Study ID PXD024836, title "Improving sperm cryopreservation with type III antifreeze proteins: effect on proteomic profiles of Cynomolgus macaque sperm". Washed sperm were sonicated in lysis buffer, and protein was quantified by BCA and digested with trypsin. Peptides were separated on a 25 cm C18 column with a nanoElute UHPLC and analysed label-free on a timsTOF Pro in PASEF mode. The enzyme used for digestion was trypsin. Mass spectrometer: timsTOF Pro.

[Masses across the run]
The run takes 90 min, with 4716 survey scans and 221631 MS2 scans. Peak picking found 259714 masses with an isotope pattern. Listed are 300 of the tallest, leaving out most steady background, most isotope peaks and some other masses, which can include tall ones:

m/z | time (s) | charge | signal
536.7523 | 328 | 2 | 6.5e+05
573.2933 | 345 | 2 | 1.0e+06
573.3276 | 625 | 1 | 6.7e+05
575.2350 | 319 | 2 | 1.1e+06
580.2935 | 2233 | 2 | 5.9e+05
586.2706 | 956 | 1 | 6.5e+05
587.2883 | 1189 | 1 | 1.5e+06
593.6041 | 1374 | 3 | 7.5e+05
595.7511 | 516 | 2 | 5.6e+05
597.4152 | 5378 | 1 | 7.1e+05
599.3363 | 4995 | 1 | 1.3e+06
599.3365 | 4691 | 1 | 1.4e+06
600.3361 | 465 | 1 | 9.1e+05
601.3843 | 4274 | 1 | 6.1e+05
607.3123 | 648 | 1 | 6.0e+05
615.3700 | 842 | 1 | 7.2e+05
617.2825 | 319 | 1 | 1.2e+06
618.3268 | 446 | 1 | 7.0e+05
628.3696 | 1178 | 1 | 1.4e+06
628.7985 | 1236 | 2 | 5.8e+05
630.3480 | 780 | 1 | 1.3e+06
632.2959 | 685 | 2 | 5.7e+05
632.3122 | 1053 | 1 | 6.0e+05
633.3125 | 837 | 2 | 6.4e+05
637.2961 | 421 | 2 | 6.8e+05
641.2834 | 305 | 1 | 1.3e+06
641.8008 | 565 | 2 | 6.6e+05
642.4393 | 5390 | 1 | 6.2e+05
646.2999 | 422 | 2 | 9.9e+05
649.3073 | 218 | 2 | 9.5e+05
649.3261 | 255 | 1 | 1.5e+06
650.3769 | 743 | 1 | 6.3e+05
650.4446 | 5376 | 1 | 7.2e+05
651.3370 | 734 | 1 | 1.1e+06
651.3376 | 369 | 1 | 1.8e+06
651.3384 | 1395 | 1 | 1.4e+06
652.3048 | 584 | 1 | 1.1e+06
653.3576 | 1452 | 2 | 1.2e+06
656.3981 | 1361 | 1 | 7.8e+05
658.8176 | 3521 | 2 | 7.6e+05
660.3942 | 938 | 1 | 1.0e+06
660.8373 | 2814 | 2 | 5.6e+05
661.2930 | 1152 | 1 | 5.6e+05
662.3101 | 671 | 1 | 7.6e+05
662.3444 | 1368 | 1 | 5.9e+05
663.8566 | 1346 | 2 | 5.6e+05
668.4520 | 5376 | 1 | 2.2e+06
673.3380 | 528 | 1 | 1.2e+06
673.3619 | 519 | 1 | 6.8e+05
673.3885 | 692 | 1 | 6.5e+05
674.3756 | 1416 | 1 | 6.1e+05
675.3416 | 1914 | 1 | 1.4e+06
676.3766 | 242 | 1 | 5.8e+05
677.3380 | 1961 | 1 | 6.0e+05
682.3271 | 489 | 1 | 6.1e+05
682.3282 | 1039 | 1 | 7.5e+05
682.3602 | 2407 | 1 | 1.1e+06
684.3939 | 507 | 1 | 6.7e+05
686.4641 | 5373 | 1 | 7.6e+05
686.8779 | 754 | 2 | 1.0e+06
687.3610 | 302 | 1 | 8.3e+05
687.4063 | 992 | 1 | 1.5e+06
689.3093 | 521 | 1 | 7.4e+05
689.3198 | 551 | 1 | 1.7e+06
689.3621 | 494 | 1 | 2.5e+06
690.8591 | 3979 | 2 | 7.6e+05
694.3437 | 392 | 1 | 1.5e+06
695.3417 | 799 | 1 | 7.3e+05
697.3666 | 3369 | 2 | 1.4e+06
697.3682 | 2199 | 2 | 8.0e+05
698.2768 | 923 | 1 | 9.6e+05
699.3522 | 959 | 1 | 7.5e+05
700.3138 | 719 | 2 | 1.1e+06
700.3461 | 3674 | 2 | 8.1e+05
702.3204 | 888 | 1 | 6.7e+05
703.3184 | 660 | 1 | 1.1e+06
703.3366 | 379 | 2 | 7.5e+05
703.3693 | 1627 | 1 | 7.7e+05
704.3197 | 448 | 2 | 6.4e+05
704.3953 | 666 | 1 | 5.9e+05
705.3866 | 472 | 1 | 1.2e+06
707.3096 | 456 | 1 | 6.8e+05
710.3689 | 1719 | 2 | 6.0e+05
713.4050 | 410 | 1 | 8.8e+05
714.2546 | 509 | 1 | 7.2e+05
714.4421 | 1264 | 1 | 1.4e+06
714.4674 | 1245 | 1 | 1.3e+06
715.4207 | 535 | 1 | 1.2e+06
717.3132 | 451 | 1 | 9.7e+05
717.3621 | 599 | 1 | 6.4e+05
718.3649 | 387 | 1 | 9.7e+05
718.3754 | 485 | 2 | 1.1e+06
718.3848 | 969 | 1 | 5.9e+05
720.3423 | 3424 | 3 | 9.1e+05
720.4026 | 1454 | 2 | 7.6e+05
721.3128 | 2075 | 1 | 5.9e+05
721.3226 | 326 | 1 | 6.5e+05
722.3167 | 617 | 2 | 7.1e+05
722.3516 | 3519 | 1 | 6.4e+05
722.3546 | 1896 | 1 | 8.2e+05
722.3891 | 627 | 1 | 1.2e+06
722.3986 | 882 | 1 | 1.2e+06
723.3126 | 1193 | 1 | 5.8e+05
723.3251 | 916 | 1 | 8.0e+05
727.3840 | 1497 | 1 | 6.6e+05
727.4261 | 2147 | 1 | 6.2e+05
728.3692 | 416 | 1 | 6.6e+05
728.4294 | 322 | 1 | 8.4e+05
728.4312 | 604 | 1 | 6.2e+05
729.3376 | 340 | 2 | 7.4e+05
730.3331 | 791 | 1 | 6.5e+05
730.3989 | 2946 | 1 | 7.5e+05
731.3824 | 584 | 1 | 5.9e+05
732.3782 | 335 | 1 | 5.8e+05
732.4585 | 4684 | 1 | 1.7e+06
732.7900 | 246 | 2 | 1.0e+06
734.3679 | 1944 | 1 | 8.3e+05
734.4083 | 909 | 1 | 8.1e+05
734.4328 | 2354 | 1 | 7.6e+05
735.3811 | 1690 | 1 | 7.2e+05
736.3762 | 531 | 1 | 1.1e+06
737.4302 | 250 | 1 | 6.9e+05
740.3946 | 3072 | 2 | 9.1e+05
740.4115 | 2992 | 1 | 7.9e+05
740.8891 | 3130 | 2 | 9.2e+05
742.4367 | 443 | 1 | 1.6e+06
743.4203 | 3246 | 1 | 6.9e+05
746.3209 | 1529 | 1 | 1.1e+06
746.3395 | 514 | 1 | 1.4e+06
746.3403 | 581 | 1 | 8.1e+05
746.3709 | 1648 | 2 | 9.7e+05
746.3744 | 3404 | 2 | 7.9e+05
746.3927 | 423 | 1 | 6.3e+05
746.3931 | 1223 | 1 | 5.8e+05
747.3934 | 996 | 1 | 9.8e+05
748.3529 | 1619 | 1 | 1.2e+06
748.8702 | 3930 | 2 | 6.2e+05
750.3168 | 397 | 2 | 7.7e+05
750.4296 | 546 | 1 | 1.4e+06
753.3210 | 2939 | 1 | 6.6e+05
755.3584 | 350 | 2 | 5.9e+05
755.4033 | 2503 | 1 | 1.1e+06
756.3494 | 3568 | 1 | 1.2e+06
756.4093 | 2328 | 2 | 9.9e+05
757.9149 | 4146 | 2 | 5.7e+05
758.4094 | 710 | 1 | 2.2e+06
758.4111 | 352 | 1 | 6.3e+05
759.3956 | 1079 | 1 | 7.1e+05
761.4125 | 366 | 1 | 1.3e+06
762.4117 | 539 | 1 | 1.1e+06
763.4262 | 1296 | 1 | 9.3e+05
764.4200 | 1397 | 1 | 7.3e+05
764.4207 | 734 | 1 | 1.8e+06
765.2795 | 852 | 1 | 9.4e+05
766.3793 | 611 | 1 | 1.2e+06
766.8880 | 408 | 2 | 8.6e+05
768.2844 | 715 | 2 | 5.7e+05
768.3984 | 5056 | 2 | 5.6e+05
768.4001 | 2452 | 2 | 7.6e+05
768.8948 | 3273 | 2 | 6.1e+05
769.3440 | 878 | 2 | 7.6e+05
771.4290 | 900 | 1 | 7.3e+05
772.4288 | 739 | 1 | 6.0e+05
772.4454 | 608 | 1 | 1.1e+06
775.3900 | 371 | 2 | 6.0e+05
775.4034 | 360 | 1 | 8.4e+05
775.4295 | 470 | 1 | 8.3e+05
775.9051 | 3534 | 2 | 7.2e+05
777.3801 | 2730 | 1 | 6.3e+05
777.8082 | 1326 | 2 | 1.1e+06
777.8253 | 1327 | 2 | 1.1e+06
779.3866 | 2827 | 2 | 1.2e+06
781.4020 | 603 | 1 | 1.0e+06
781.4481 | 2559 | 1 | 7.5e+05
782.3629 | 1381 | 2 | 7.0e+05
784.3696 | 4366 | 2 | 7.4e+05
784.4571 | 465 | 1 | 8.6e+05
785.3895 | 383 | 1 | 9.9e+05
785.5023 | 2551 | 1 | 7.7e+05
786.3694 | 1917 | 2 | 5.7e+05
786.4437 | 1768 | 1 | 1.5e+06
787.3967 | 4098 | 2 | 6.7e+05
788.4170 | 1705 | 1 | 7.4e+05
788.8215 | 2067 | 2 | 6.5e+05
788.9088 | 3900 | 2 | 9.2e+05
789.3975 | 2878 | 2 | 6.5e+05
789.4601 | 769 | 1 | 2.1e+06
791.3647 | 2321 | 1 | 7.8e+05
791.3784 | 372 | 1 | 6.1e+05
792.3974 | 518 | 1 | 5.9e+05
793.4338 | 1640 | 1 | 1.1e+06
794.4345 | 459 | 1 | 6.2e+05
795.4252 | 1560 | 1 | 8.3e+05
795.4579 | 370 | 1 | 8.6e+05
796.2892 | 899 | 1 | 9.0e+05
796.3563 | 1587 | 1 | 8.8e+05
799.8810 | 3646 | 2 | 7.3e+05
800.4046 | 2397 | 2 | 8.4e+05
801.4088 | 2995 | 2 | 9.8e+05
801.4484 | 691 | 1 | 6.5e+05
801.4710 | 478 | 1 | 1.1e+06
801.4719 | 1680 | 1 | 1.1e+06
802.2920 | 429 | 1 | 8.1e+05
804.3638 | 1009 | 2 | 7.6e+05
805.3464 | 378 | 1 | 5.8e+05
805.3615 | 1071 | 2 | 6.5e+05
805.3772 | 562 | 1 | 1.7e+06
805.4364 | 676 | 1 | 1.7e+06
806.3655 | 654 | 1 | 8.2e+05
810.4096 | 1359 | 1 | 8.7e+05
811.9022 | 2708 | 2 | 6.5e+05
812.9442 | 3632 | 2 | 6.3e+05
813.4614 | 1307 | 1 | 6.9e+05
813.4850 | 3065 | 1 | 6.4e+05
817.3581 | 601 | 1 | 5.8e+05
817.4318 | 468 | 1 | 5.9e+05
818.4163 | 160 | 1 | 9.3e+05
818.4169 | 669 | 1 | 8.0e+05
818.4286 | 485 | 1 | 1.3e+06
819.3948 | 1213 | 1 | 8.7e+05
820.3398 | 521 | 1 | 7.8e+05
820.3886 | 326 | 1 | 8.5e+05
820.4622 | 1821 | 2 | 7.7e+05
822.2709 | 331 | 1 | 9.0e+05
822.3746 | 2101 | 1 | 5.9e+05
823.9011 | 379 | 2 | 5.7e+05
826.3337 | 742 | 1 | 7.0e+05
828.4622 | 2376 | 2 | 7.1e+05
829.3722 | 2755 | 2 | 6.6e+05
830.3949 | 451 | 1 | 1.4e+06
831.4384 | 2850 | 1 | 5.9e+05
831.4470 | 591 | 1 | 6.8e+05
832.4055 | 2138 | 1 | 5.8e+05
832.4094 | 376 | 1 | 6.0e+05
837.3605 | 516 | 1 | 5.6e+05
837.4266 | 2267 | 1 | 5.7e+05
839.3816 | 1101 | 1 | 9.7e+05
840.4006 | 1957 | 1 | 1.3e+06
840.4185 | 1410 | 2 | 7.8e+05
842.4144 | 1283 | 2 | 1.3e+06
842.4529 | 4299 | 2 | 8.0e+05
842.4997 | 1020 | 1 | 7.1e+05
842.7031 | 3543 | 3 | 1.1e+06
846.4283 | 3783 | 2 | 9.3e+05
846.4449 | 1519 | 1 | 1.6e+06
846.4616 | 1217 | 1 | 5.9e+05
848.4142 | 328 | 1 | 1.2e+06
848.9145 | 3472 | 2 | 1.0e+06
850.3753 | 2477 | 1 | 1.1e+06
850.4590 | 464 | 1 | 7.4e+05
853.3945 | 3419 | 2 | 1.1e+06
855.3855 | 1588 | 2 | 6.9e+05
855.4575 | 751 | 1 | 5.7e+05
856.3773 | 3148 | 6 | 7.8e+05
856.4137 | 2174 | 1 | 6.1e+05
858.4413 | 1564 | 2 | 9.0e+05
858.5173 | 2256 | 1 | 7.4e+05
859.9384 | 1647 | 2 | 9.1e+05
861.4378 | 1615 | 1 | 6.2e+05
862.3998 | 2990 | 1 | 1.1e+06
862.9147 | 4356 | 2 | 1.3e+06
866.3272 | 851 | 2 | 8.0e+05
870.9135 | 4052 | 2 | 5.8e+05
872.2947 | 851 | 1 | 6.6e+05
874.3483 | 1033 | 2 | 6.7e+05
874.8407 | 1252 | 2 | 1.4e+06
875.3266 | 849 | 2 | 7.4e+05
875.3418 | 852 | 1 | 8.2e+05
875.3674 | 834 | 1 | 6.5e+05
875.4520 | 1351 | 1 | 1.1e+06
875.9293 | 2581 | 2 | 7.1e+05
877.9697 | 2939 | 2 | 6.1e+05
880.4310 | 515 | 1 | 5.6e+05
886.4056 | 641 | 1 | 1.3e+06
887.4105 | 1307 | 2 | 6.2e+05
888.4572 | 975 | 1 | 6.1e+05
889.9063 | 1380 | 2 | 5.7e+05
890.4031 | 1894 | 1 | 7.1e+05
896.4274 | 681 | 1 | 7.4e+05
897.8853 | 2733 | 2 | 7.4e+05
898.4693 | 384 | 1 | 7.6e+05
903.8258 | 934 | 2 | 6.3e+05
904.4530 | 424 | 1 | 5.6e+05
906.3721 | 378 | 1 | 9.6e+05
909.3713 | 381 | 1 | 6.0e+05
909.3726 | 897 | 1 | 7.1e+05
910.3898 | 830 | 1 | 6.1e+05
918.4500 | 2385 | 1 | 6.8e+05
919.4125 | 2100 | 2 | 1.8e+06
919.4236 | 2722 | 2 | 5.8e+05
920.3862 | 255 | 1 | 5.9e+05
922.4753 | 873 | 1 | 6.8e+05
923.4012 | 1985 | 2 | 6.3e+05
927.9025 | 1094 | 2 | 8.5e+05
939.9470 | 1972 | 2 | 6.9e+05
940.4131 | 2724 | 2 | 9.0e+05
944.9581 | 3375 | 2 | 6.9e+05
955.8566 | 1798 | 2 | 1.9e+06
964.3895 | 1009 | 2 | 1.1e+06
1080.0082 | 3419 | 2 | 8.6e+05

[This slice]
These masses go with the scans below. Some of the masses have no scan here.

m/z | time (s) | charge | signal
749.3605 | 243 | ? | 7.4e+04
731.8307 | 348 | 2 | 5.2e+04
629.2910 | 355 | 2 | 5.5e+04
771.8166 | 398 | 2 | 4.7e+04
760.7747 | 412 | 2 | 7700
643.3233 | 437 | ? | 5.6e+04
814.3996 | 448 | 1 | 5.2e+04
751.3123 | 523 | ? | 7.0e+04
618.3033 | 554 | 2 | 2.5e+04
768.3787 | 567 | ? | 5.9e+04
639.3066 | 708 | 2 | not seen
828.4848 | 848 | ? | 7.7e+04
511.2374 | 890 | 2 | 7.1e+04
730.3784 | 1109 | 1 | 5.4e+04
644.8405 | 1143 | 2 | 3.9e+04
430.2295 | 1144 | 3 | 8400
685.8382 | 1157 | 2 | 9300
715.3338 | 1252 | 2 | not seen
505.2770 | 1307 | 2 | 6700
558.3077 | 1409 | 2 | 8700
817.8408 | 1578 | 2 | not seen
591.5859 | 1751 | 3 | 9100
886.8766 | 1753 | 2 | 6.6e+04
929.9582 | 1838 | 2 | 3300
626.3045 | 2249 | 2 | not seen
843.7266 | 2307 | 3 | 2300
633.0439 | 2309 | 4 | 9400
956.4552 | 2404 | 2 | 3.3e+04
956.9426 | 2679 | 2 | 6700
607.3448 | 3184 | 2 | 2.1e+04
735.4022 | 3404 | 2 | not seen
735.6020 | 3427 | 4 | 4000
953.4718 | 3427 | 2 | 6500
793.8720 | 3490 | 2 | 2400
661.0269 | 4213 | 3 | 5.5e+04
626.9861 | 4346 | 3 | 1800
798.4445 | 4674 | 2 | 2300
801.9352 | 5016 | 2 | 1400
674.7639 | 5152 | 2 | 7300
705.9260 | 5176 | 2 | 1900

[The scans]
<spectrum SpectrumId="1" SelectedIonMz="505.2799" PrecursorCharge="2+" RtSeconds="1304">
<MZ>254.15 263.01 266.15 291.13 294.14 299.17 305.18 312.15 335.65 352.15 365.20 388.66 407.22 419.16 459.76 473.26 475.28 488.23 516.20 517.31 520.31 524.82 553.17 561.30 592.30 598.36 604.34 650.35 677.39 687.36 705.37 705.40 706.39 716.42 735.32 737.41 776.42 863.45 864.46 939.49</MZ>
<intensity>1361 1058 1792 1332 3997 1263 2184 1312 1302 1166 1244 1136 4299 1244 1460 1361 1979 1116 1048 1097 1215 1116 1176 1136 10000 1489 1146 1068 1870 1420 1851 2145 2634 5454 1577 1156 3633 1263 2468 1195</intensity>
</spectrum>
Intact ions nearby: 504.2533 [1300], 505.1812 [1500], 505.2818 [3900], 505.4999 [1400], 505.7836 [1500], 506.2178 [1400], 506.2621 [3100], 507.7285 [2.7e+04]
Interpretation: unknown

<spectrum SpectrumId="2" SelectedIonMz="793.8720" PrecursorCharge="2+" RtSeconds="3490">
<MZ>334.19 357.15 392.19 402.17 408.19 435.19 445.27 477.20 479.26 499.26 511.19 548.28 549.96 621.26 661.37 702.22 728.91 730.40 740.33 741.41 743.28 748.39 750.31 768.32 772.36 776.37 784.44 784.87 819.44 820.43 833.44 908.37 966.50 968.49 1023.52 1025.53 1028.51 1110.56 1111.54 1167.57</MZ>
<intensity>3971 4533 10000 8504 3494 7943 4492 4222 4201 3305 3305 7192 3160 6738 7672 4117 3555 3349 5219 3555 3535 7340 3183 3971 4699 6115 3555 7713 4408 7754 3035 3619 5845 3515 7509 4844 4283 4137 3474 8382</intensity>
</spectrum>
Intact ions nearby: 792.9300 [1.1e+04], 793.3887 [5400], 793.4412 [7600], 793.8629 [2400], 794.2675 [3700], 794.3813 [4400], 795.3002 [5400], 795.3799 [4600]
Interpretation: FGGGTGSGFASLLMER, 0.99
Ion assignments: {"435.19": "y3 +MER", "548.28": "y4 +L", "661.37": "y5 +L", "748.39": "y6 +S", "819.44": "y7 +A", "966.50": "y8 +F", "1023.52": "y9 +G", "1110.56": "y10 +S", "1167.57": "y11 +G", "477.20": "b6", "621.26": "b8 +SG", "768.32": "b9 +F", "402.17": "b5-H2O", "750.31": "b9-H2O", "908.37": "b11-H2O", "740.33": "a9", "784.87": "precursor-H2O++"}

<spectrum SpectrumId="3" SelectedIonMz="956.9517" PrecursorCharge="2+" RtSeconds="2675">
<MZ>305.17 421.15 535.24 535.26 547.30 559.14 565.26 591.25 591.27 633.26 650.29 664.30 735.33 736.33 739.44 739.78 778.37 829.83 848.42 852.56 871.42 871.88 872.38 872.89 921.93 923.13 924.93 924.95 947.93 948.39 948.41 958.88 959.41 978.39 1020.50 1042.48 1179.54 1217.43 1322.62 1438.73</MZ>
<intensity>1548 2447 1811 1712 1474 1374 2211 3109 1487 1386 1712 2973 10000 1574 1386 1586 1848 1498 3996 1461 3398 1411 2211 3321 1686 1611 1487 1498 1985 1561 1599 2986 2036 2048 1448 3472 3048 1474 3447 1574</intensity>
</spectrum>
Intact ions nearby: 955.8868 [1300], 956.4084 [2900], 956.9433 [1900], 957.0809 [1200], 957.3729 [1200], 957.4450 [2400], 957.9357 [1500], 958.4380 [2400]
Interpretation: unknown

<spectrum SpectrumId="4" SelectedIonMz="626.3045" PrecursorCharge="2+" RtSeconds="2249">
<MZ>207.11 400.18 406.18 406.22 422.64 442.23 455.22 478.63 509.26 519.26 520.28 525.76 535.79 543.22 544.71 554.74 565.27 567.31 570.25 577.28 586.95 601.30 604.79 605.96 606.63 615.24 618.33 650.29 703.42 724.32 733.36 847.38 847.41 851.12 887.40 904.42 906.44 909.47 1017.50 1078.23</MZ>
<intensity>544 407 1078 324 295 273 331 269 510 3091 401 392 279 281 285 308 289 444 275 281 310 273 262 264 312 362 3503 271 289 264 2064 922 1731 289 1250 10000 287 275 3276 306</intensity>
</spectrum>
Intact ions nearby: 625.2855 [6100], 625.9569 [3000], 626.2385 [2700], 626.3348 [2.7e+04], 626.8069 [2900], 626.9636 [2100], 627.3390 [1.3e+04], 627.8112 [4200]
Interpretation: SFIGNDVLC(cam)AR, 0.99
Ion assignments: {"406.18": "y3 +C(cam)AR", "618.33": "y5 +VL", "847.41": "y7 +ND", "904.42": "y8 +G", "1017.50": "y9 +I", "509.26": "y9++", "519.26": "b5", "733.36": "b7 +DV", "601.30": "y5-NH3", "887.40": "y8-NH3", "442.23": "int(NDVL)"}

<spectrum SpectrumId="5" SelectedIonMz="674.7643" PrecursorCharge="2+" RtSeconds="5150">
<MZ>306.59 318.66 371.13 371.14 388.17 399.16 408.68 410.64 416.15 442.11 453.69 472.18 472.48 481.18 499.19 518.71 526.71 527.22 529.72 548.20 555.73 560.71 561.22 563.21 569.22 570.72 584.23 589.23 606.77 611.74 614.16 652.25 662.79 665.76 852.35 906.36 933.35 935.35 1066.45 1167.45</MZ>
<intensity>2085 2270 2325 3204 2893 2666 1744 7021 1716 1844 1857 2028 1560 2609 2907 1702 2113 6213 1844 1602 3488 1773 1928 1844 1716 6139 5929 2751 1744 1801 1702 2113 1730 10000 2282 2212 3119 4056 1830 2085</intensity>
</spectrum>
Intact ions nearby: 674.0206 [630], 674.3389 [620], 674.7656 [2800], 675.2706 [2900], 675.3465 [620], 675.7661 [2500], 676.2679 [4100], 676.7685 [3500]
Interpretation: none found

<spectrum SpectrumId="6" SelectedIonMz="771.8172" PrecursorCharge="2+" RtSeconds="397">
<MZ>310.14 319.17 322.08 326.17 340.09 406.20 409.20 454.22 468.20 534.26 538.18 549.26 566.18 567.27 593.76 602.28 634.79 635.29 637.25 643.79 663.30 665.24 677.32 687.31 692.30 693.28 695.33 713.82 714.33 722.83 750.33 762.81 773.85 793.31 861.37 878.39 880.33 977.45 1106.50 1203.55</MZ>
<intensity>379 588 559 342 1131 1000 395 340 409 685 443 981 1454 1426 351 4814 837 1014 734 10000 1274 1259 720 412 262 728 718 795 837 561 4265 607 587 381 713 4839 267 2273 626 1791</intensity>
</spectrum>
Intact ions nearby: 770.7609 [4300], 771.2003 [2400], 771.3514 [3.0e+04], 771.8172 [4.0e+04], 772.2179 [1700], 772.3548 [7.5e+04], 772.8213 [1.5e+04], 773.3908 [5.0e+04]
Interpretation: AST(ph)PEVQSEQSSGR, 0.95; else AS(ph)TPEVQSEQSSGR, 0.05
Ion assignments for the leading candidate: {"319.17": "y3 +SGR", "406.20": "y4 +S", "534.26": "y5 +Q", "663.30": "y6 +E", "750.33": "y7 +S", "878.39": "y8 +Q", "977.45": "y9 +V", "1106.50": "y10 +E", "1203.55": "y11 +P", "602.28": "y11++", "340.09": "b3 +AST(ph)", "566.18": "b5 +PE", "665.24": "b6 +V", "793.31": "b7 +Q", "880.33": "b8 +S", "861.37": "y8-NH3", "593.76": "y11-NH3++", "643.79": "y12-H3PO4++", "687.31": "y13-H3PO4++", "322.08": "b3-H2O", "468.20": "b5-H3PO4", "567.27": "b6-H3PO4", "695.33": "b7-H3PO4", "538.18": "a5", "637.25": "a6", "722.83": "precursor-H3PO4++", "762.81": "precursor-H2O++", "326.17": "int(PEV)", "454.22": "int(PEVQ)"}

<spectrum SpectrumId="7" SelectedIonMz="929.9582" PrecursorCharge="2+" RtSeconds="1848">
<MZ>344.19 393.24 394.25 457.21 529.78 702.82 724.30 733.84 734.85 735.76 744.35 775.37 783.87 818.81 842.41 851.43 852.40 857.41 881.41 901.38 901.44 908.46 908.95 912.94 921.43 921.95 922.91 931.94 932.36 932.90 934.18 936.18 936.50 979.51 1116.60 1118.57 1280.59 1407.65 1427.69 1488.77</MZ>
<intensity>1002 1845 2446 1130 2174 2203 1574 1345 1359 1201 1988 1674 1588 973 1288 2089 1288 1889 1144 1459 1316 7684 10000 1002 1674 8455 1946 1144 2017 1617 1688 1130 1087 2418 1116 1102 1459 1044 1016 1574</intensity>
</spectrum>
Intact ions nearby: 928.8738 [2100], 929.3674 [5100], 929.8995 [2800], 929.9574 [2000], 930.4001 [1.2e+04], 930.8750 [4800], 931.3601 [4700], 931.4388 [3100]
Interpretation: no confident match

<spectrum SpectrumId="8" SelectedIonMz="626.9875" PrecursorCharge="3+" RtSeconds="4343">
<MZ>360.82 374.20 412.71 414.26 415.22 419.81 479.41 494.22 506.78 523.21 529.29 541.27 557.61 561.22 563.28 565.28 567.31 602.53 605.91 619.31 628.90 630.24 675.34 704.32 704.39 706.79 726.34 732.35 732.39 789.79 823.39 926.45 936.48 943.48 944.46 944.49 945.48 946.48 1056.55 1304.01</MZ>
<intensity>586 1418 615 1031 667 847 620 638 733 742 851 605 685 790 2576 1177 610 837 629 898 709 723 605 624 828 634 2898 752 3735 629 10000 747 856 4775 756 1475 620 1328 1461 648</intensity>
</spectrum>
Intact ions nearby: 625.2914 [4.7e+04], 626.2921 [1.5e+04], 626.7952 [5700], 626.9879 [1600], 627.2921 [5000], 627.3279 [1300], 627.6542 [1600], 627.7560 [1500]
Interpretation: KLDLDFPNLPYLMDGK, 0.90
Ion assignments: {"563.28": "y5", "726.34": "y6 +Y", "823.39": "y7 +P", "936.48": "y8 +L", "732.39": "b6", "943.48": "b8 +PN", "565.28": "y10-H2O++", "567.31": "b5-H2O", "926.45": "b8-NH3", "704.39": "a6", "374.20": "int(LPY)", "523.21": "int(YLMD)"}

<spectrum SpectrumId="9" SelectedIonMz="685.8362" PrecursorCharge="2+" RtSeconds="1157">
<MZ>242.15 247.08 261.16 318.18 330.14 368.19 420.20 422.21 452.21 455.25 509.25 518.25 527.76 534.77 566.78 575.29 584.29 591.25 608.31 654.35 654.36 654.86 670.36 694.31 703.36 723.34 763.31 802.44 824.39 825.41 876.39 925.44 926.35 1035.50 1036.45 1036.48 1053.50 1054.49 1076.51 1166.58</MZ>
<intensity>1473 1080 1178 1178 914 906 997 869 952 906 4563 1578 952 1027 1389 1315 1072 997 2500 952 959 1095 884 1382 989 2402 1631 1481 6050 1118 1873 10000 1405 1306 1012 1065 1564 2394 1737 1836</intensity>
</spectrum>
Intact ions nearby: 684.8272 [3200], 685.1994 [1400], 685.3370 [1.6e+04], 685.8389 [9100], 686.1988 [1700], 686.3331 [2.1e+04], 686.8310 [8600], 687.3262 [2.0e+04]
Interpretation: GFIQTTDVSSSTK, 0.99
Ion assignments: {"422.21": "y4", "509.25": "y5 +S", "608.31": "y6 +V", "723.34": "y7 +D", "824.39": "y8 +T", "925.44": "y9 +T", "1053.50": "y10 +Q", "1166.58": "y11 +I", "318.18": "b3 +GFI", "1036.48": "b10", "518.25": "y10-H2O++", "261.16": "int(FI)"}

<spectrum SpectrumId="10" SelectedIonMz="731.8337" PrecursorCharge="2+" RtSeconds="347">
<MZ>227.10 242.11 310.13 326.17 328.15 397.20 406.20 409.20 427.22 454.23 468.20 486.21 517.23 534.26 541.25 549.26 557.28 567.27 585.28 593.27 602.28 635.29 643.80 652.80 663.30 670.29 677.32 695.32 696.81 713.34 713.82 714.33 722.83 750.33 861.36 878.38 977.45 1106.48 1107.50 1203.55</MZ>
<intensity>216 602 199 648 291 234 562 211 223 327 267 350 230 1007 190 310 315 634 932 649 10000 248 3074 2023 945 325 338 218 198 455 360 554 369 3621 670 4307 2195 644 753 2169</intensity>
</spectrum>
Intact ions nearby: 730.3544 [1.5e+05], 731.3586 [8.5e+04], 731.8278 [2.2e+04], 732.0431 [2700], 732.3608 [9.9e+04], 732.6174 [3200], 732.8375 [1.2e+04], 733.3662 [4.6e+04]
Against scan 6, the neutral mass is about 79.97 Da lighter. Recurring here: that scan's y5, y6, y7, y8, y9, y10, y11 and y11++. Moved by the same mass: scan 6's b5 to 486.21, b6 to 585.28, b7 to 713.34.
Interpretation: ASTPEVQSEQSSGR, 0.99
Ion assignments: {"406.20": "y4", "534.26": "y5 +Q", "663.30": "y6 +E", "750.33": "y7 +S", "878.38": "y8 +Q", "977.45": "y9 +V", "1106.48": "y10 +E", "1203.55": "y11 +P", "602.28": "y11++", "652.80": "y12++ +T", "486.21": "b5", "585.28": "b6 +V", "713.34": "b7 +Q", "517.23": "y5-NH3", "861.36": "y8-NH3", "593.27": "y11-H2O++", "643.80": "y12-H2O++", "242.11": "b3-H2O", "468.20": "b5-H2O", "567.27": "b6-H2O", "695.32": "b7-H2O", "557.28": "a6", "722.83": "precursor-H2O++", "227.10": "int(PE)", "310.13": "int(TPE-H2O)", "326.17": "int(PEV)", "328.15": "int(TPE)", "454.23": "int(PEVQ)", "541.25": "int(PEVQS)", "670.29": "int(PEVQSE)"}

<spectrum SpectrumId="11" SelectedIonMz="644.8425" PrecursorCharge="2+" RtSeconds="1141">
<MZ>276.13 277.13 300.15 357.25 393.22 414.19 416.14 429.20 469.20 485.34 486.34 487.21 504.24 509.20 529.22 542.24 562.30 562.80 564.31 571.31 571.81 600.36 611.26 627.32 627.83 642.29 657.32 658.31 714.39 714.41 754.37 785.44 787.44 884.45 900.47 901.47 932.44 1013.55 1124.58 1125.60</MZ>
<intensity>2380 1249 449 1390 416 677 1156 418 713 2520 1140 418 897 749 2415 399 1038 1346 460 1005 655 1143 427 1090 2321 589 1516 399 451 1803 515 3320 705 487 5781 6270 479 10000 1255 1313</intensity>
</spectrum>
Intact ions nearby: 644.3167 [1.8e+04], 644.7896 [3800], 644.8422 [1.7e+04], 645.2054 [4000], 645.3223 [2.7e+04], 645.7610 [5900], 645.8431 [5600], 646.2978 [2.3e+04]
Interpretation: FQLDANDKPLK, 0.99
Ion assignments: {"357.25": "y3 +PLK", "485.34": "y4 +K", "600.36": "y5 +D", "714.41": "y6 +N", "785.44": "y7 +A", "393.22": "y7++", "900.47": "y8 +D", "1013.55": "y9 +L", "571.31": "y10++ +Q", "276.13": "b2 +FQ", "504.24": "b4 +LD", "932.44": "b8", "562.30": "y10-H2O++", "562.80": "y10-NH3++", "300.15": "int(LDA)", "414.19": "int(LDAN)", "416.14": "int(DAND)", "901.47": "y8 13C"}

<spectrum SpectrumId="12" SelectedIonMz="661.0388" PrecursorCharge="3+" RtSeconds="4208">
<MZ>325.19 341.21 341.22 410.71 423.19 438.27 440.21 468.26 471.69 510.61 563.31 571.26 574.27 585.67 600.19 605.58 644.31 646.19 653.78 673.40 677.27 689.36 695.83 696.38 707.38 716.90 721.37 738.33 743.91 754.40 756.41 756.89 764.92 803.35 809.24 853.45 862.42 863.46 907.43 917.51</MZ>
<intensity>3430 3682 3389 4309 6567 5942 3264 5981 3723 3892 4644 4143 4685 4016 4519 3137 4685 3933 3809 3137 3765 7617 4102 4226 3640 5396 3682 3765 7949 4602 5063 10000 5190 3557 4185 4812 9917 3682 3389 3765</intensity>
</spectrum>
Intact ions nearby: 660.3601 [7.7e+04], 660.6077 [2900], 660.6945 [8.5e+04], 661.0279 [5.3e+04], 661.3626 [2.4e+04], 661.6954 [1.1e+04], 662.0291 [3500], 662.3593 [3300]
Interpretation: unknown

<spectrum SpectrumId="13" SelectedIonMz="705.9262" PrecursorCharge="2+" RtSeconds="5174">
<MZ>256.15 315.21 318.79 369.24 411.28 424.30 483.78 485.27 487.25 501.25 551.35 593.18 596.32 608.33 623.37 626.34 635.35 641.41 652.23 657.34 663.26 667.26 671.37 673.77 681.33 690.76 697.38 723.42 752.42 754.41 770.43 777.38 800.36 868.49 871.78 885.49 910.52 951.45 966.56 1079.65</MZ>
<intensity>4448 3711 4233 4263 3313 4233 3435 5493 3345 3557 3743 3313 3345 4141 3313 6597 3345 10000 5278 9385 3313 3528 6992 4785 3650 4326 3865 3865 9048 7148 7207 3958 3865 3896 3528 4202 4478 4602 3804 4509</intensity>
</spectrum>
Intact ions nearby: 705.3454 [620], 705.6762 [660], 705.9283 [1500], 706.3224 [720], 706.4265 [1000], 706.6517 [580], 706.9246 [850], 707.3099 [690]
Interpretation: AVAVTNTLPVLLSL, 0.60
Ion assignments: {"641.41": "y6", "770.43": "b8", "966.56": "b10 +PV", "1079.65": "b11 +L", "752.42": "b8-H2O"}

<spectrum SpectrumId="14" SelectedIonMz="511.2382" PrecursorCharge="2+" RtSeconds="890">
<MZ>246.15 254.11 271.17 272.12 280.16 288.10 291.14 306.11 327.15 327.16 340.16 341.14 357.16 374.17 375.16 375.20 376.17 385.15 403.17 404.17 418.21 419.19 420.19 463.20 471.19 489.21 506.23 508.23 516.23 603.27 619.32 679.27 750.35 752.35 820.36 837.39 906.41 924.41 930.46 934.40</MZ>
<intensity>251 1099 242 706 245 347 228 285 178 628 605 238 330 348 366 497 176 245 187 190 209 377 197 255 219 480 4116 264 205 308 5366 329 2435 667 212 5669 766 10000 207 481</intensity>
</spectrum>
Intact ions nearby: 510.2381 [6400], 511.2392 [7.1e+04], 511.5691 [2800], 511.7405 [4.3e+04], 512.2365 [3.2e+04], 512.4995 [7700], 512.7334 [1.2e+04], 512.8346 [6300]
Interpretation: PSSMLMEAR, 0.99
Ion assignments: {"246.15": "y2 +AR", "506.23": "y4 +ME", "619.32": "y5 +L", "750.35": "y6 +M", "837.39": "y7 +S", "419.19": "y7++", "924.41": "y8 +S", "272.12": "b3 +PSS", "489.21": "y4-NH3", "820.36": "y7-NH3", "906.41": "y8-H2O", "254.11": "b3-H2O", "385.15": "b4-H2O", "288.10": "int(SSM-H2O)", "306.11": "int(SSM)", "374.17": "int(LME)", "376.17": "int(MLM)", "463.20": "int(SMLM)"}

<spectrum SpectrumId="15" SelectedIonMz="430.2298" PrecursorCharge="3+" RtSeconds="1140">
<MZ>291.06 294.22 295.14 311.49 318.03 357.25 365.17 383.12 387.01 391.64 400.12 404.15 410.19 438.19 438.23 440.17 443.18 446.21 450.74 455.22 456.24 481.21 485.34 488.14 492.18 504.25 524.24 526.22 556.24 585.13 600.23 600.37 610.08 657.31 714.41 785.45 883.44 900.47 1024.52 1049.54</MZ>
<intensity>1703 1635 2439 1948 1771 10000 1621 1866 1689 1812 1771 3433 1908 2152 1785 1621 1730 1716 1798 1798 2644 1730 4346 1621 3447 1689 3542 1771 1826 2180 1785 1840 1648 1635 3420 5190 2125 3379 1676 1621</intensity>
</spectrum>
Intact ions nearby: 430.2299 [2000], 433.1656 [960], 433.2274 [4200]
The same neutral mass as scan 11, at another charge and at about the same time. Shared peaks include scan 11's b4, y3, y4, y5, y6, y7 and y8.
Interpretation: FQLDANDKPLK, 0.99
Ion assignments: {"357.25": "y3 +PLK", "485.34": "y4 +K", "600.37": "y5 +D", "714.41": "y6 +N", "785.45": "y7 +A", "900.47": "y8 +D", "450.74": "y8++", "504.25": "b4", "883.44": "y8-NH3", "455.22": "int(NDKP)"}

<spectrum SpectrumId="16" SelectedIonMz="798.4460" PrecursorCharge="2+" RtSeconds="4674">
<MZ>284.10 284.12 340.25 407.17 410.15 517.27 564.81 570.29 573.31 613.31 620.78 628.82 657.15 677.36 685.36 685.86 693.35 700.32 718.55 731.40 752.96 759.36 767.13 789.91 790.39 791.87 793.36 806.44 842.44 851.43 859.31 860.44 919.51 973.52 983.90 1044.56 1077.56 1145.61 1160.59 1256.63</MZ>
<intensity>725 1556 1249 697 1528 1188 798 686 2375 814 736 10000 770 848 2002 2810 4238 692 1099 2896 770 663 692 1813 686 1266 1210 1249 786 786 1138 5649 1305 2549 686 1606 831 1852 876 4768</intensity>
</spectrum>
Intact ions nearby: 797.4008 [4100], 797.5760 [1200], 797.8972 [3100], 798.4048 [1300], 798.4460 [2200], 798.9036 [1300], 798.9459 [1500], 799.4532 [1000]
Interpretation: LLLPDAIETLDNLR, 0.99
Ion assignments: {"517.27": "y4", "731.40": "y6 +TL", "860.44": "y7 +E", "973.52": "y8 +I", "1044.56": "y9 +A", "1256.63": "y11 +PD", "628.82": "y11++", "685.36": "y12++ +L", "340.25": "b3 +LLL", "842.44": "y7-H2O", "284.12": "int(PDA)", "685.86": "y12++ 13C"}

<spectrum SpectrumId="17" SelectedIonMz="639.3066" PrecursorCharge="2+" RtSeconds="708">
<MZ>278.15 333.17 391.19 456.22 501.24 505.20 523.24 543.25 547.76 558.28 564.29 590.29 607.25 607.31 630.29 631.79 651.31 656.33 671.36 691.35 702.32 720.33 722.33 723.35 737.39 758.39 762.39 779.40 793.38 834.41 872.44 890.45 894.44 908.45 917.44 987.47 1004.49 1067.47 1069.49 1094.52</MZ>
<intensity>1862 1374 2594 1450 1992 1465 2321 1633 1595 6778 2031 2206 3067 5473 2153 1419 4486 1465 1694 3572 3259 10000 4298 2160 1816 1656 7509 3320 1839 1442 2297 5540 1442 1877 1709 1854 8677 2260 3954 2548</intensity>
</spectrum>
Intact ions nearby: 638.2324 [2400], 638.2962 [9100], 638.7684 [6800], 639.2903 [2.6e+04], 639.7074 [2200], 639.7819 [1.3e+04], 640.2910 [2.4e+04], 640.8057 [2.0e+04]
Interpretation: QVYM(ox)S(-h2o)LPQGEK, 0.30
Ion assignments: {"333.17": "y3 +GEK", "558.28": "y5 +PQ", "671.36": "y6 +L", "391.19": "b3 +QVY", "607.25": "b5 +M(ox)S(-h2o)", "720.33": "b6 +L", "723.35": "y7-NH3", "656.33": "b6-CH4SO", "702.32": "b6-H2O", "607.31": "precursor-CH4SO++", "630.29": "precursor-H2O++"}

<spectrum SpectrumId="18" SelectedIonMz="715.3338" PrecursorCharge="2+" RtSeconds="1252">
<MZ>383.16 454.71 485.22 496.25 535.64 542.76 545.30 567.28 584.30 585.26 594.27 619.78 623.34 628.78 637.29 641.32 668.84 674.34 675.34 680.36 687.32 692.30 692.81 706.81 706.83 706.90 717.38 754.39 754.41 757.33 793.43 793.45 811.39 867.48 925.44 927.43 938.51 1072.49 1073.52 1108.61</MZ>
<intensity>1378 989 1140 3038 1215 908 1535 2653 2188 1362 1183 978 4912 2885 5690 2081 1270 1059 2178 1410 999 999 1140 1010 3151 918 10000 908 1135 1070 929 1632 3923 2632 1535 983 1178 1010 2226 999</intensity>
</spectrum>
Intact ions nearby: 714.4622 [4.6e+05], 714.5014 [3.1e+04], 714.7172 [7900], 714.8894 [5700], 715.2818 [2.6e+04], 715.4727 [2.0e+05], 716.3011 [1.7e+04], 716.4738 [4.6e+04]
Interpretation: GVSNFNHEQLER, 0.90
Ion assignments: {"545.30": "y4", "674.34": "y5 +E", "811.39": "y6 +H", "925.44": "y7 +N", "1072.49": "y8 +F", "637.29": "y10++ +SN", "454.71": "y7-NH3++", "585.26": "y9-NH3++", "628.78": "y10-NH3++", "619.78": "b11-NH3++", "706.83": "precursor-NH3++"}

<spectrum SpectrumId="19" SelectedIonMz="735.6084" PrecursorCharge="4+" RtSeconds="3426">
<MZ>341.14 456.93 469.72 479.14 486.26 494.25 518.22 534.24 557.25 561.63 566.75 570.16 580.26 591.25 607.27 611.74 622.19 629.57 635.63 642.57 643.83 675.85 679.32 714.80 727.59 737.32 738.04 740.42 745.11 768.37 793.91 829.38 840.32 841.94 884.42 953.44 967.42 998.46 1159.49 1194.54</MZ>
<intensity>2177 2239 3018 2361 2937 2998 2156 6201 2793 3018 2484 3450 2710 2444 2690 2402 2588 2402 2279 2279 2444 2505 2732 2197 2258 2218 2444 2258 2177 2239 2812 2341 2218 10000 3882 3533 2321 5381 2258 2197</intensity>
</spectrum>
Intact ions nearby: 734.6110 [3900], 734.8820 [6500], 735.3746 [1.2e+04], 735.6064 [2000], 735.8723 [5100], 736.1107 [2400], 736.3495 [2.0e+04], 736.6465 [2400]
Interpretation: AGGAVHIDYNC(cam)VPSVIYTHPEVAWVGK, 0.35
Ion assignments: {"643.83": "y11++", "841.94": "y15++", "561.63": "y15+++", "884.42": "b9", "998.46": "b10 +N"}

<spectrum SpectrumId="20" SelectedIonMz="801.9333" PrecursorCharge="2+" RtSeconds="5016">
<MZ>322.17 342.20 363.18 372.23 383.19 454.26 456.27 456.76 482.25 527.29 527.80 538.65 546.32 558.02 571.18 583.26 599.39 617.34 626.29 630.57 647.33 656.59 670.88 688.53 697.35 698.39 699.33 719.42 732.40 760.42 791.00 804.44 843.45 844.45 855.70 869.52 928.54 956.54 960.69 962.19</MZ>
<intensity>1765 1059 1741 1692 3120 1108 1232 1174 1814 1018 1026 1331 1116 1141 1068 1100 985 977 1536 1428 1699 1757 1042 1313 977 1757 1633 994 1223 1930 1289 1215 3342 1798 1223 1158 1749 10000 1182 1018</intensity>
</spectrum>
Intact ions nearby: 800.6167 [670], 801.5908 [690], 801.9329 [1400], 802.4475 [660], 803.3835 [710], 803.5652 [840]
Interpretation: DLEKPFLLPVEGVF, 0.70
Ion assignments: {"322.17": "y3 +GVF", "647.33": "y6 +PVE", "760.42": "y7 +L", "843.45": "b7", "956.54": "b8 +L", "527.29": "b9++ +P", "928.54": "a8", "482.25": "int(PVEGV)"}

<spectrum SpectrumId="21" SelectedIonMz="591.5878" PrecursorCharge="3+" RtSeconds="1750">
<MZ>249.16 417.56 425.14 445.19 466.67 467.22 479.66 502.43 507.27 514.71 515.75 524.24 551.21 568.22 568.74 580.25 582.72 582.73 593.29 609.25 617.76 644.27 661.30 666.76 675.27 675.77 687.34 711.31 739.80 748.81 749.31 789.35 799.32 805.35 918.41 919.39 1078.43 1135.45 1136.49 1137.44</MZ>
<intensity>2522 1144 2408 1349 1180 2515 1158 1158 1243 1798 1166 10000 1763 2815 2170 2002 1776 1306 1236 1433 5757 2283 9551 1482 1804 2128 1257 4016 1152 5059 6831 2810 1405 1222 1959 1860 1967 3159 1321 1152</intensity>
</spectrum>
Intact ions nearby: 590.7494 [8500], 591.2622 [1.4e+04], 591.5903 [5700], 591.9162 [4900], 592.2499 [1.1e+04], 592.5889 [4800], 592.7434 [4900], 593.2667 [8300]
Interpretation: YIFDVGC(cam)EQHGEYR, 0.99
Ion assignments: {"467.22": "y3 +EYR", "524.24": "y4 +G", "661.30": "y5 +H", "789.35": "y6 +Q", "918.41": "y7 +E", "1078.43": "y8 +C(cam)", "1135.45": "y9 +G", "568.22": "y9++", "617.76": "y10++ +V", "675.27": "y11++ +D", "748.81": "y12++ +F", "805.35": "y13++ +I", "644.27": "y5-NH3", "609.25": "y10-NH3++", "666.76": "y11-NH3++", "739.80": "y12-H2O++", "249.16": "a2", "675.77": "y11++ 13C", "749.31": "y12++ 13C"}

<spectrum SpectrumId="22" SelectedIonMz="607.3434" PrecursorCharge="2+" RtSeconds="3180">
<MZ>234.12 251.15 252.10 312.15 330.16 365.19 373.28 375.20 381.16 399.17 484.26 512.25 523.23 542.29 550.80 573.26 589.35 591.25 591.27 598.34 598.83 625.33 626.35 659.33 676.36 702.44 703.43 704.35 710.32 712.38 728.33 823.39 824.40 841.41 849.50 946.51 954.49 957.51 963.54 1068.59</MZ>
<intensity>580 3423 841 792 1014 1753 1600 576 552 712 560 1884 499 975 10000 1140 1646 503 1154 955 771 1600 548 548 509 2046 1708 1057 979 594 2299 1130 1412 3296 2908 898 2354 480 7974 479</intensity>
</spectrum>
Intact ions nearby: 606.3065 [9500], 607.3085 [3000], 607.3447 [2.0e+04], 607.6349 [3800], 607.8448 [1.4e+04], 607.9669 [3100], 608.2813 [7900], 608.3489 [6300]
Interpretation: IHNFLSELLK, 0.99
Ion assignments: {"373.28": "y3 +LLK", "589.35": "y5 +SE", "702.44": "y6 +L", "849.50": "y7 +F", "963.54": "y8 +N", "550.80": "y9++ +H", "251.15": "b2 +IH", "365.19": "b3 +N", "512.25": "b4 +F", "625.33": "b5 +L", "712.38": "b6 +S", "841.41": "b7 +E", "954.49": "b8 +L", "946.51": "y8-NH3", "542.29": "y9-NH3++", "823.39": "b7-H2O", "824.40": "b7-NH3", "484.26": "a4", "598.34": "precursor-H2O++", "598.83": "precursor-NH3++", "312.15": "int(LSE-H2O)", "330.16": "int(LSE)", "399.17": "int(HNF)"}

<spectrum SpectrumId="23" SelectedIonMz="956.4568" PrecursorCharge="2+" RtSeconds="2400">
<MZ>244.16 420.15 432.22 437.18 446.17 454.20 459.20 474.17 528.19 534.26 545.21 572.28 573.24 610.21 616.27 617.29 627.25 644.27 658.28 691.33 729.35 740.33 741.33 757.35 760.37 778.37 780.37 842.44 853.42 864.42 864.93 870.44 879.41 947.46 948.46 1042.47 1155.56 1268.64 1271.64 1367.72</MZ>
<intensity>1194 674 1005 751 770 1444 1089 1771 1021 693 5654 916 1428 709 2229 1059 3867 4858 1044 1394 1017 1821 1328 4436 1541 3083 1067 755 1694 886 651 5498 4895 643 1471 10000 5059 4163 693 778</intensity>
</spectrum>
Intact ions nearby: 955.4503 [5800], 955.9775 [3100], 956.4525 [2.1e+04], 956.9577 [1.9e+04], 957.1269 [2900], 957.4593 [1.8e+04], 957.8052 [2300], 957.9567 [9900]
Interpretation: ANQC(cam)AVLIYTSGTTGMPK, 0.90
Ion assignments: {"244.16": "y2 +PK", "432.22": "y4 +GM", "691.33": "y7 +GTT", "778.37": "y8 +S", "879.41": "y9 +T", "1042.47": "y10 +Y", "1155.56": "y11 +I", "1268.64": "y12 +L", "1367.72": "y13 +V", "474.17": "b4", "545.21": "b5 +A", "644.27": "b6 +V", "757.35": "b7 +L", "870.44": "b8 +I", "617.29": "y6-NH3", "760.37": "y8-H2O", "528.19": "b5-NH3", "627.25": "b6-NH3", "740.33": "b7-NH3", "853.42": "b8-NH3", "446.17": "a4", "842.44": "a8", "947.46": "precursor-H2O++", "459.20": "int(QC(cam)AV)"}

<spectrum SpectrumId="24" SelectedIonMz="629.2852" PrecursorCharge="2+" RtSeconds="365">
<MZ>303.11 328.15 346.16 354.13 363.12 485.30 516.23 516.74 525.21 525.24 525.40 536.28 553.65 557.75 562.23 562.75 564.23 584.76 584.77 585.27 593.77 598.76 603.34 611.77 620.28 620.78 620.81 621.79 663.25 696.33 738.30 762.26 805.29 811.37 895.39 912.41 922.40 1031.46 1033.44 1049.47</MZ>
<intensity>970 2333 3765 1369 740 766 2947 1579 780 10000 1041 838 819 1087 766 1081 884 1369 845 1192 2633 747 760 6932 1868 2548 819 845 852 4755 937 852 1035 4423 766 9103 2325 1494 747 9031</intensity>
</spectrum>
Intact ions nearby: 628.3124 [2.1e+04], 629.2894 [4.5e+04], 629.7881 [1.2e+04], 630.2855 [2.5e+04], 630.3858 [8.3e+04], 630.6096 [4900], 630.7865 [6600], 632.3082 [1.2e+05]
Interpretation: AHHTDC(cam)TFIR, 0.99
Ion assignments: {"696.33": "y5", "811.37": "y6 +D", "912.41": "y7 +T", "1049.47": "y8 +H", "525.24": "y8++", "593.77": "y9++ +H", "346.16": "b3 +AHH", "562.23": "b5 +TD", "895.39": "y7-NH3", "1031.46": "y8-H2O", "584.77": "y9-H2O++", "328.15": "b3-H2O", "620.28": "precursor-H2O++", "354.13": "int(HTD)", "585.27": "y9-H2O++ 13C"}

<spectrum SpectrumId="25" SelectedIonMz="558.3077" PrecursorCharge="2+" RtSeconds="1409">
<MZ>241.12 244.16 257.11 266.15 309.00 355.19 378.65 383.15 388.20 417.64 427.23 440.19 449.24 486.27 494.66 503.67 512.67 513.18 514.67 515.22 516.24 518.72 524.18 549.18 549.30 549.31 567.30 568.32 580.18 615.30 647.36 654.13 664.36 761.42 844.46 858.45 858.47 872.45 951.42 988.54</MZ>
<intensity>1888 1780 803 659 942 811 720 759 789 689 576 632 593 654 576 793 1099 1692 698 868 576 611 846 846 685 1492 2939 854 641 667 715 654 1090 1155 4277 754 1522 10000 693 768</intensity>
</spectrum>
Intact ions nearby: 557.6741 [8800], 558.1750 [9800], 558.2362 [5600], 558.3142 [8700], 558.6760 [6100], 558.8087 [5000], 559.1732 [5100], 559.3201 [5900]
Interpretation: TRPPPPPEPK, 0.99
Ion assignments: {"244.16": "y2 +PK", "567.30": "y5 +PPE", "664.36": "y6 +P", "761.42": "y7 +P", "858.47": "y8 +P", "549.31": "b5", "872.45": "b8 +PPE", "355.19": "y3-H2O", "549.30": "y5-H2O", "241.12": "b2-NH3", "266.15": "b5-H2O++", "844.46": "a8", "615.30": "int(PPPPPE)"}

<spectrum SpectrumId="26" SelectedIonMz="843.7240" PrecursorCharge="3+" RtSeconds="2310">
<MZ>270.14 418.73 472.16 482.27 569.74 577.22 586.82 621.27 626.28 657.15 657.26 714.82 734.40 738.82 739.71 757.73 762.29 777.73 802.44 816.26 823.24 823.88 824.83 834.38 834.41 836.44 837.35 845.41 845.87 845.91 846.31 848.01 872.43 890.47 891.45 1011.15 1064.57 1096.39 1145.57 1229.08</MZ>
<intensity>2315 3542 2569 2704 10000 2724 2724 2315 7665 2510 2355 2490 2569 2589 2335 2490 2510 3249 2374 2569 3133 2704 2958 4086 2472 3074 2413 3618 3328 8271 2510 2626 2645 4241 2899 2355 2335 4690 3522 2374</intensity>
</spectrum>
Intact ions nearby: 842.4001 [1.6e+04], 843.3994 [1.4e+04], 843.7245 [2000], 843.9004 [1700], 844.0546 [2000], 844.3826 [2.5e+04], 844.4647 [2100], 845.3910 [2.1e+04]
Interpretation: ADFSHNHISEIC(cam)DLSAYHALTK, 0.60
Ion assignments: {"890.47": "y8", "569.74": "b10++", "626.28": "b11++ +I"}

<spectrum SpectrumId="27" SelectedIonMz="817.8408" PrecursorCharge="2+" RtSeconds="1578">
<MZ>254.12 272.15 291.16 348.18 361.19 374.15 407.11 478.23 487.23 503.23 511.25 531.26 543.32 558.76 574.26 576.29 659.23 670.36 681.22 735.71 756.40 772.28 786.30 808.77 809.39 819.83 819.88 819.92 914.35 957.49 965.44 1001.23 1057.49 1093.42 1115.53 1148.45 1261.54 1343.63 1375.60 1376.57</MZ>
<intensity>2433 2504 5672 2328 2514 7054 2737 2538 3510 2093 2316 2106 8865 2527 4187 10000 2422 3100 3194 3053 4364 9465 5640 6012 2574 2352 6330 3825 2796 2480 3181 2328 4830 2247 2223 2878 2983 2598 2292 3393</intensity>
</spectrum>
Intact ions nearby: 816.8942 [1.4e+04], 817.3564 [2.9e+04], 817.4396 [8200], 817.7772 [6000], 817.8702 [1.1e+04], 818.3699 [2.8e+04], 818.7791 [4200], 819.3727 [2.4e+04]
Interpretation: MQNLSFQDC(cam)YSNK, 0.99
Ion assignments: {"348.18": "y3 +SNK", "511.25": "y4 +Y", "786.30": "y6 +DC(cam)", "914.35": "y7 +Q", "1148.45": "y9 +SF", "1261.54": "y10 +L", "1375.60": "y11 +N", "374.15": "b3 +MQN", "487.23": "b4 +L", "574.26": "b5 +S"}

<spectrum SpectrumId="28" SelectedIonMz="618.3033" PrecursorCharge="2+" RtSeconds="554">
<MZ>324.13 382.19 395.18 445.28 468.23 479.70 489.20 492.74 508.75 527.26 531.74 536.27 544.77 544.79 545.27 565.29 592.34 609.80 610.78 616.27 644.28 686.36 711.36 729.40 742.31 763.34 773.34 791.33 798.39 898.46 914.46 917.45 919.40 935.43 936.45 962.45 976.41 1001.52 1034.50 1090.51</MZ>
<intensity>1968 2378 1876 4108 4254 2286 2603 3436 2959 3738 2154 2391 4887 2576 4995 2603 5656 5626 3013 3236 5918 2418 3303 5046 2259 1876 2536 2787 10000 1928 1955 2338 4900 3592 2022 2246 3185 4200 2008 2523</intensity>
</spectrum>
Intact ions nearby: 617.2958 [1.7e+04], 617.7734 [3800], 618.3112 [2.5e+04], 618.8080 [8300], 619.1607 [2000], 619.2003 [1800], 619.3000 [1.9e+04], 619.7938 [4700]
Interpretation: FSSGQHFQGIK, 0.99
Ion assignments: {"445.28": "y4", "592.34": "y5 +F", "729.40": "y6 +H", "914.46": "y8 +GQ", "1001.52": "y9 +S", "544.77": "y10++ +S", "644.28": "b6", "791.33": "b7 +F", "919.40": "b8 +Q", "976.41": "b9 +G", "545.27": "b10++ +I", "492.74": "y9-NH3++", "536.27": "y10-NH3++", "489.20": "b5-H2O", "773.34": "b7-H2O", "479.70": "b9-H2O++", "609.80": "precursor-NH3++"}

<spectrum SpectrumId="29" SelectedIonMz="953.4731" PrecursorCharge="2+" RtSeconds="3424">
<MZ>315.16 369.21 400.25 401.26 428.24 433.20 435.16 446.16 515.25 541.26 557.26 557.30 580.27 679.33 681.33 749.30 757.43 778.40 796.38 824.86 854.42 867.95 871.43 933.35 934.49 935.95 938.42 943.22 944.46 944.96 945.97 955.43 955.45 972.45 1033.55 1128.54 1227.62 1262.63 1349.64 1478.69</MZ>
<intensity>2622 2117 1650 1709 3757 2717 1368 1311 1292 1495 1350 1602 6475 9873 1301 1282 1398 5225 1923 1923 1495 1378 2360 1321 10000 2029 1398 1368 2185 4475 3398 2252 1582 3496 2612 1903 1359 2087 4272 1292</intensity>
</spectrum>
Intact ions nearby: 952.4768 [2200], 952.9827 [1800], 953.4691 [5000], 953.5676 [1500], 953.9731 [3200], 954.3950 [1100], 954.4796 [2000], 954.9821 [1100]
Interpretation: SLNLESDNVGVVVFGNDK, 0.99
Ion assignments: {"433.20": "y4", "580.27": "y5 +F", "679.33": "y6 +V", "778.40": "y7 +V", "934.49": "y9 +GV", "1033.55": "y10 +V", "1262.63": "y12 +DN", "1349.64": "y13 +S", "1478.69": "y14 +E", "796.38": "y15++ +L", "315.16": "b3 +SLN", "428.24": "b4 +L", "557.30": "b5 +E", "972.45": "b9", "1128.54": "b11 +GV", "1227.62": "b12 +V", "955.43": "b9-NH3", "944.46": "precursor-H2O++", "944.96": "precursor-NH3++"}

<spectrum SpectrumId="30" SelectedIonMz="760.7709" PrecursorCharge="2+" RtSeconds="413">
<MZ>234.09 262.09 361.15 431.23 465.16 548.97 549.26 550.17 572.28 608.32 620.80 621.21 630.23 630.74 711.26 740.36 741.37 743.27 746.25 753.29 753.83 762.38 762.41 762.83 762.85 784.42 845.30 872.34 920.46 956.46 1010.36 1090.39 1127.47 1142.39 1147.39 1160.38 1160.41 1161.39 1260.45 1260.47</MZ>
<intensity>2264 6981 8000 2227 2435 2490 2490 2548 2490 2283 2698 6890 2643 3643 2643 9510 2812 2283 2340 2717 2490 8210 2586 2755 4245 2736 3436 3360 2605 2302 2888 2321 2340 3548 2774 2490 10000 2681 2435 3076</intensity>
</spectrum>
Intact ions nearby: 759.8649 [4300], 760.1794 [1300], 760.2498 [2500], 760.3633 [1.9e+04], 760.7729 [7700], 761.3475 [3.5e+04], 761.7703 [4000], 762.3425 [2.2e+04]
Interpretation: unidentified

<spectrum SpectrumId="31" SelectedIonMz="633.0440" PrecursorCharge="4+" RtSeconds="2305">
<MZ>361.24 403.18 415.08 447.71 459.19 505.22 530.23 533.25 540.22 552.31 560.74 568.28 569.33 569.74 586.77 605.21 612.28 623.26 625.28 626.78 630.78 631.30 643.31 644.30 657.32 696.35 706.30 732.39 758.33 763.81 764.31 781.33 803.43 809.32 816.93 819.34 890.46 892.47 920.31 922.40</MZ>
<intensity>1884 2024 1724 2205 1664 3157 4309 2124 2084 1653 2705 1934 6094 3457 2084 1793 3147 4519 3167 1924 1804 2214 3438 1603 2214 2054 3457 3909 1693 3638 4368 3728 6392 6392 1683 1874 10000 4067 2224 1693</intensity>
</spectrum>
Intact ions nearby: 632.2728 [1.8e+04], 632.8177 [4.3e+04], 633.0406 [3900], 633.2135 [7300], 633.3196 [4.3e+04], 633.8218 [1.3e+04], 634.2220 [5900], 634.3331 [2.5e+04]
Interpretation: ADFSHNHISEIC(cam)DLSAYHALTK, 0.90
Ion assignments: {"361.24": "y3 +LTK", "569.33": "y5 +HA", "732.39": "y6 +Y", "803.43": "y7 +A", "890.46": "y8 +S", "696.35": "y12++", "809.32": "b7", "922.40": "b8 +I", "505.22": "b9++ +S", "569.74": "b10++ +E", "706.30": "b12++ +IC(cam)", "763.81": "b13++ +D", "552.31": "y5-NH3", "631.30": "y11-NH3++", "540.22": "b5-H2O", "560.74": "b10-H2O++", "781.33": "a7", "764.31": "b13++ 13C"}

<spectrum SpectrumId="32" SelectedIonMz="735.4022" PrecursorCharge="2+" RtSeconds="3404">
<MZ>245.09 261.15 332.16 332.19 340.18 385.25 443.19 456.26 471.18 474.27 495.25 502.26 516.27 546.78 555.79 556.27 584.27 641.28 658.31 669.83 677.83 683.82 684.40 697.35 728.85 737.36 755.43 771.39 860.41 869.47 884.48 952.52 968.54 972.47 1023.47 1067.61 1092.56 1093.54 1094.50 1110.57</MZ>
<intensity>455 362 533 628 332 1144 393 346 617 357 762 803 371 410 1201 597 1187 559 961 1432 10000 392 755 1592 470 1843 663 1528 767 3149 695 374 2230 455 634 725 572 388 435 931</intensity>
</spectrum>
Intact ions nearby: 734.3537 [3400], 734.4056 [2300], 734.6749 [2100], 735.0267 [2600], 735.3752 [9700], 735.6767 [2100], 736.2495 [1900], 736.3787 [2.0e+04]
Interpretation: IGTMVVNAEGIPIR, 0.99
Ion assignments: {"385.25": "y3 +PIR", "684.40": "y6 +EGI", "755.43": "y7 +A", "869.47": "y8 +N", "968.54": "y9 +V", "1067.61": "y10 +V", "502.26": "b5", "972.47": "b10", "474.27": "a5", "332.16": "int(TMV)"}

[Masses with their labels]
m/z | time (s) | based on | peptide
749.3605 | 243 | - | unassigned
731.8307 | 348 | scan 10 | ASTPEVQSEQSSGR
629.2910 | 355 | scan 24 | AHHTDC(cam)TFIR
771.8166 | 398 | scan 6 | AST(ph)PEVQSEQSSGR (site uncertain)
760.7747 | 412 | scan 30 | unassigned
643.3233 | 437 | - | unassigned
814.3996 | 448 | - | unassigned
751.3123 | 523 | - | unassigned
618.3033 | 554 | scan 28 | FSSGQHFQGIK
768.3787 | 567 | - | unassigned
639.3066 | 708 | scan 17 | QVYM(ox)S(-h2o)LPQGEK (only a guess)
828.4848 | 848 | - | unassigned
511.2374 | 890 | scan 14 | PSSMLMEAR
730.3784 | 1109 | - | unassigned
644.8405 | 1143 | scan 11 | FQLDANDKPLK
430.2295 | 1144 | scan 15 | FQLDANDKPLK
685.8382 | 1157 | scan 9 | GFIQTTDVSSSTK
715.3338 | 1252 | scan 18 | GVSNFNHEQLER
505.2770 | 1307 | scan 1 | unassigned
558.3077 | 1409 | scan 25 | TRPPPPPEPK
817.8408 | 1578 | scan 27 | MQNLSFQDC(cam)YSNK
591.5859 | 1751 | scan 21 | YIFDVGC(cam)EQHGEYR
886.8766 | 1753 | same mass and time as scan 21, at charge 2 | YIFDVGC(cam)EQHGEYR
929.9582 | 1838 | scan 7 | unassigned
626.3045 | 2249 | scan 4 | SFIGNDVLC(cam)AR
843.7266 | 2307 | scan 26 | ADFSHNHISEIC(cam)DLSAYHALTK (uncertain)
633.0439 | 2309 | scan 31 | ADFSHNHISEIC(cam)DLSAYHALTK
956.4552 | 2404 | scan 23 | ANQC(cam)AVLIYTSGTTGMPK
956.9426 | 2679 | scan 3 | unassigned
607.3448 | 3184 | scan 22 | IHNFLSELLK
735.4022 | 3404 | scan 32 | IGTMVVNAEGIPIR
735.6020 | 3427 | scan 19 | AGGAVHIDYNC(cam)VPSVIYTHPEVAWVGK (only a guess)
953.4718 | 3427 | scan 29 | SLNLESDNVGVVVFGNDK
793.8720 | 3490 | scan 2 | FGGGTGSGFASLLMER
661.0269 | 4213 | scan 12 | unassigned
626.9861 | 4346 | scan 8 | KLDLDFPNLPYLMDGK
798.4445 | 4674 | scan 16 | LLLPDAIETLDNLR
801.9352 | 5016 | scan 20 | DLEKPFLLPVEGVF (uncertain)
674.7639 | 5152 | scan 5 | unassigned
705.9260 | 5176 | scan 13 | AVAVTNTLPVLLSL (uncertain)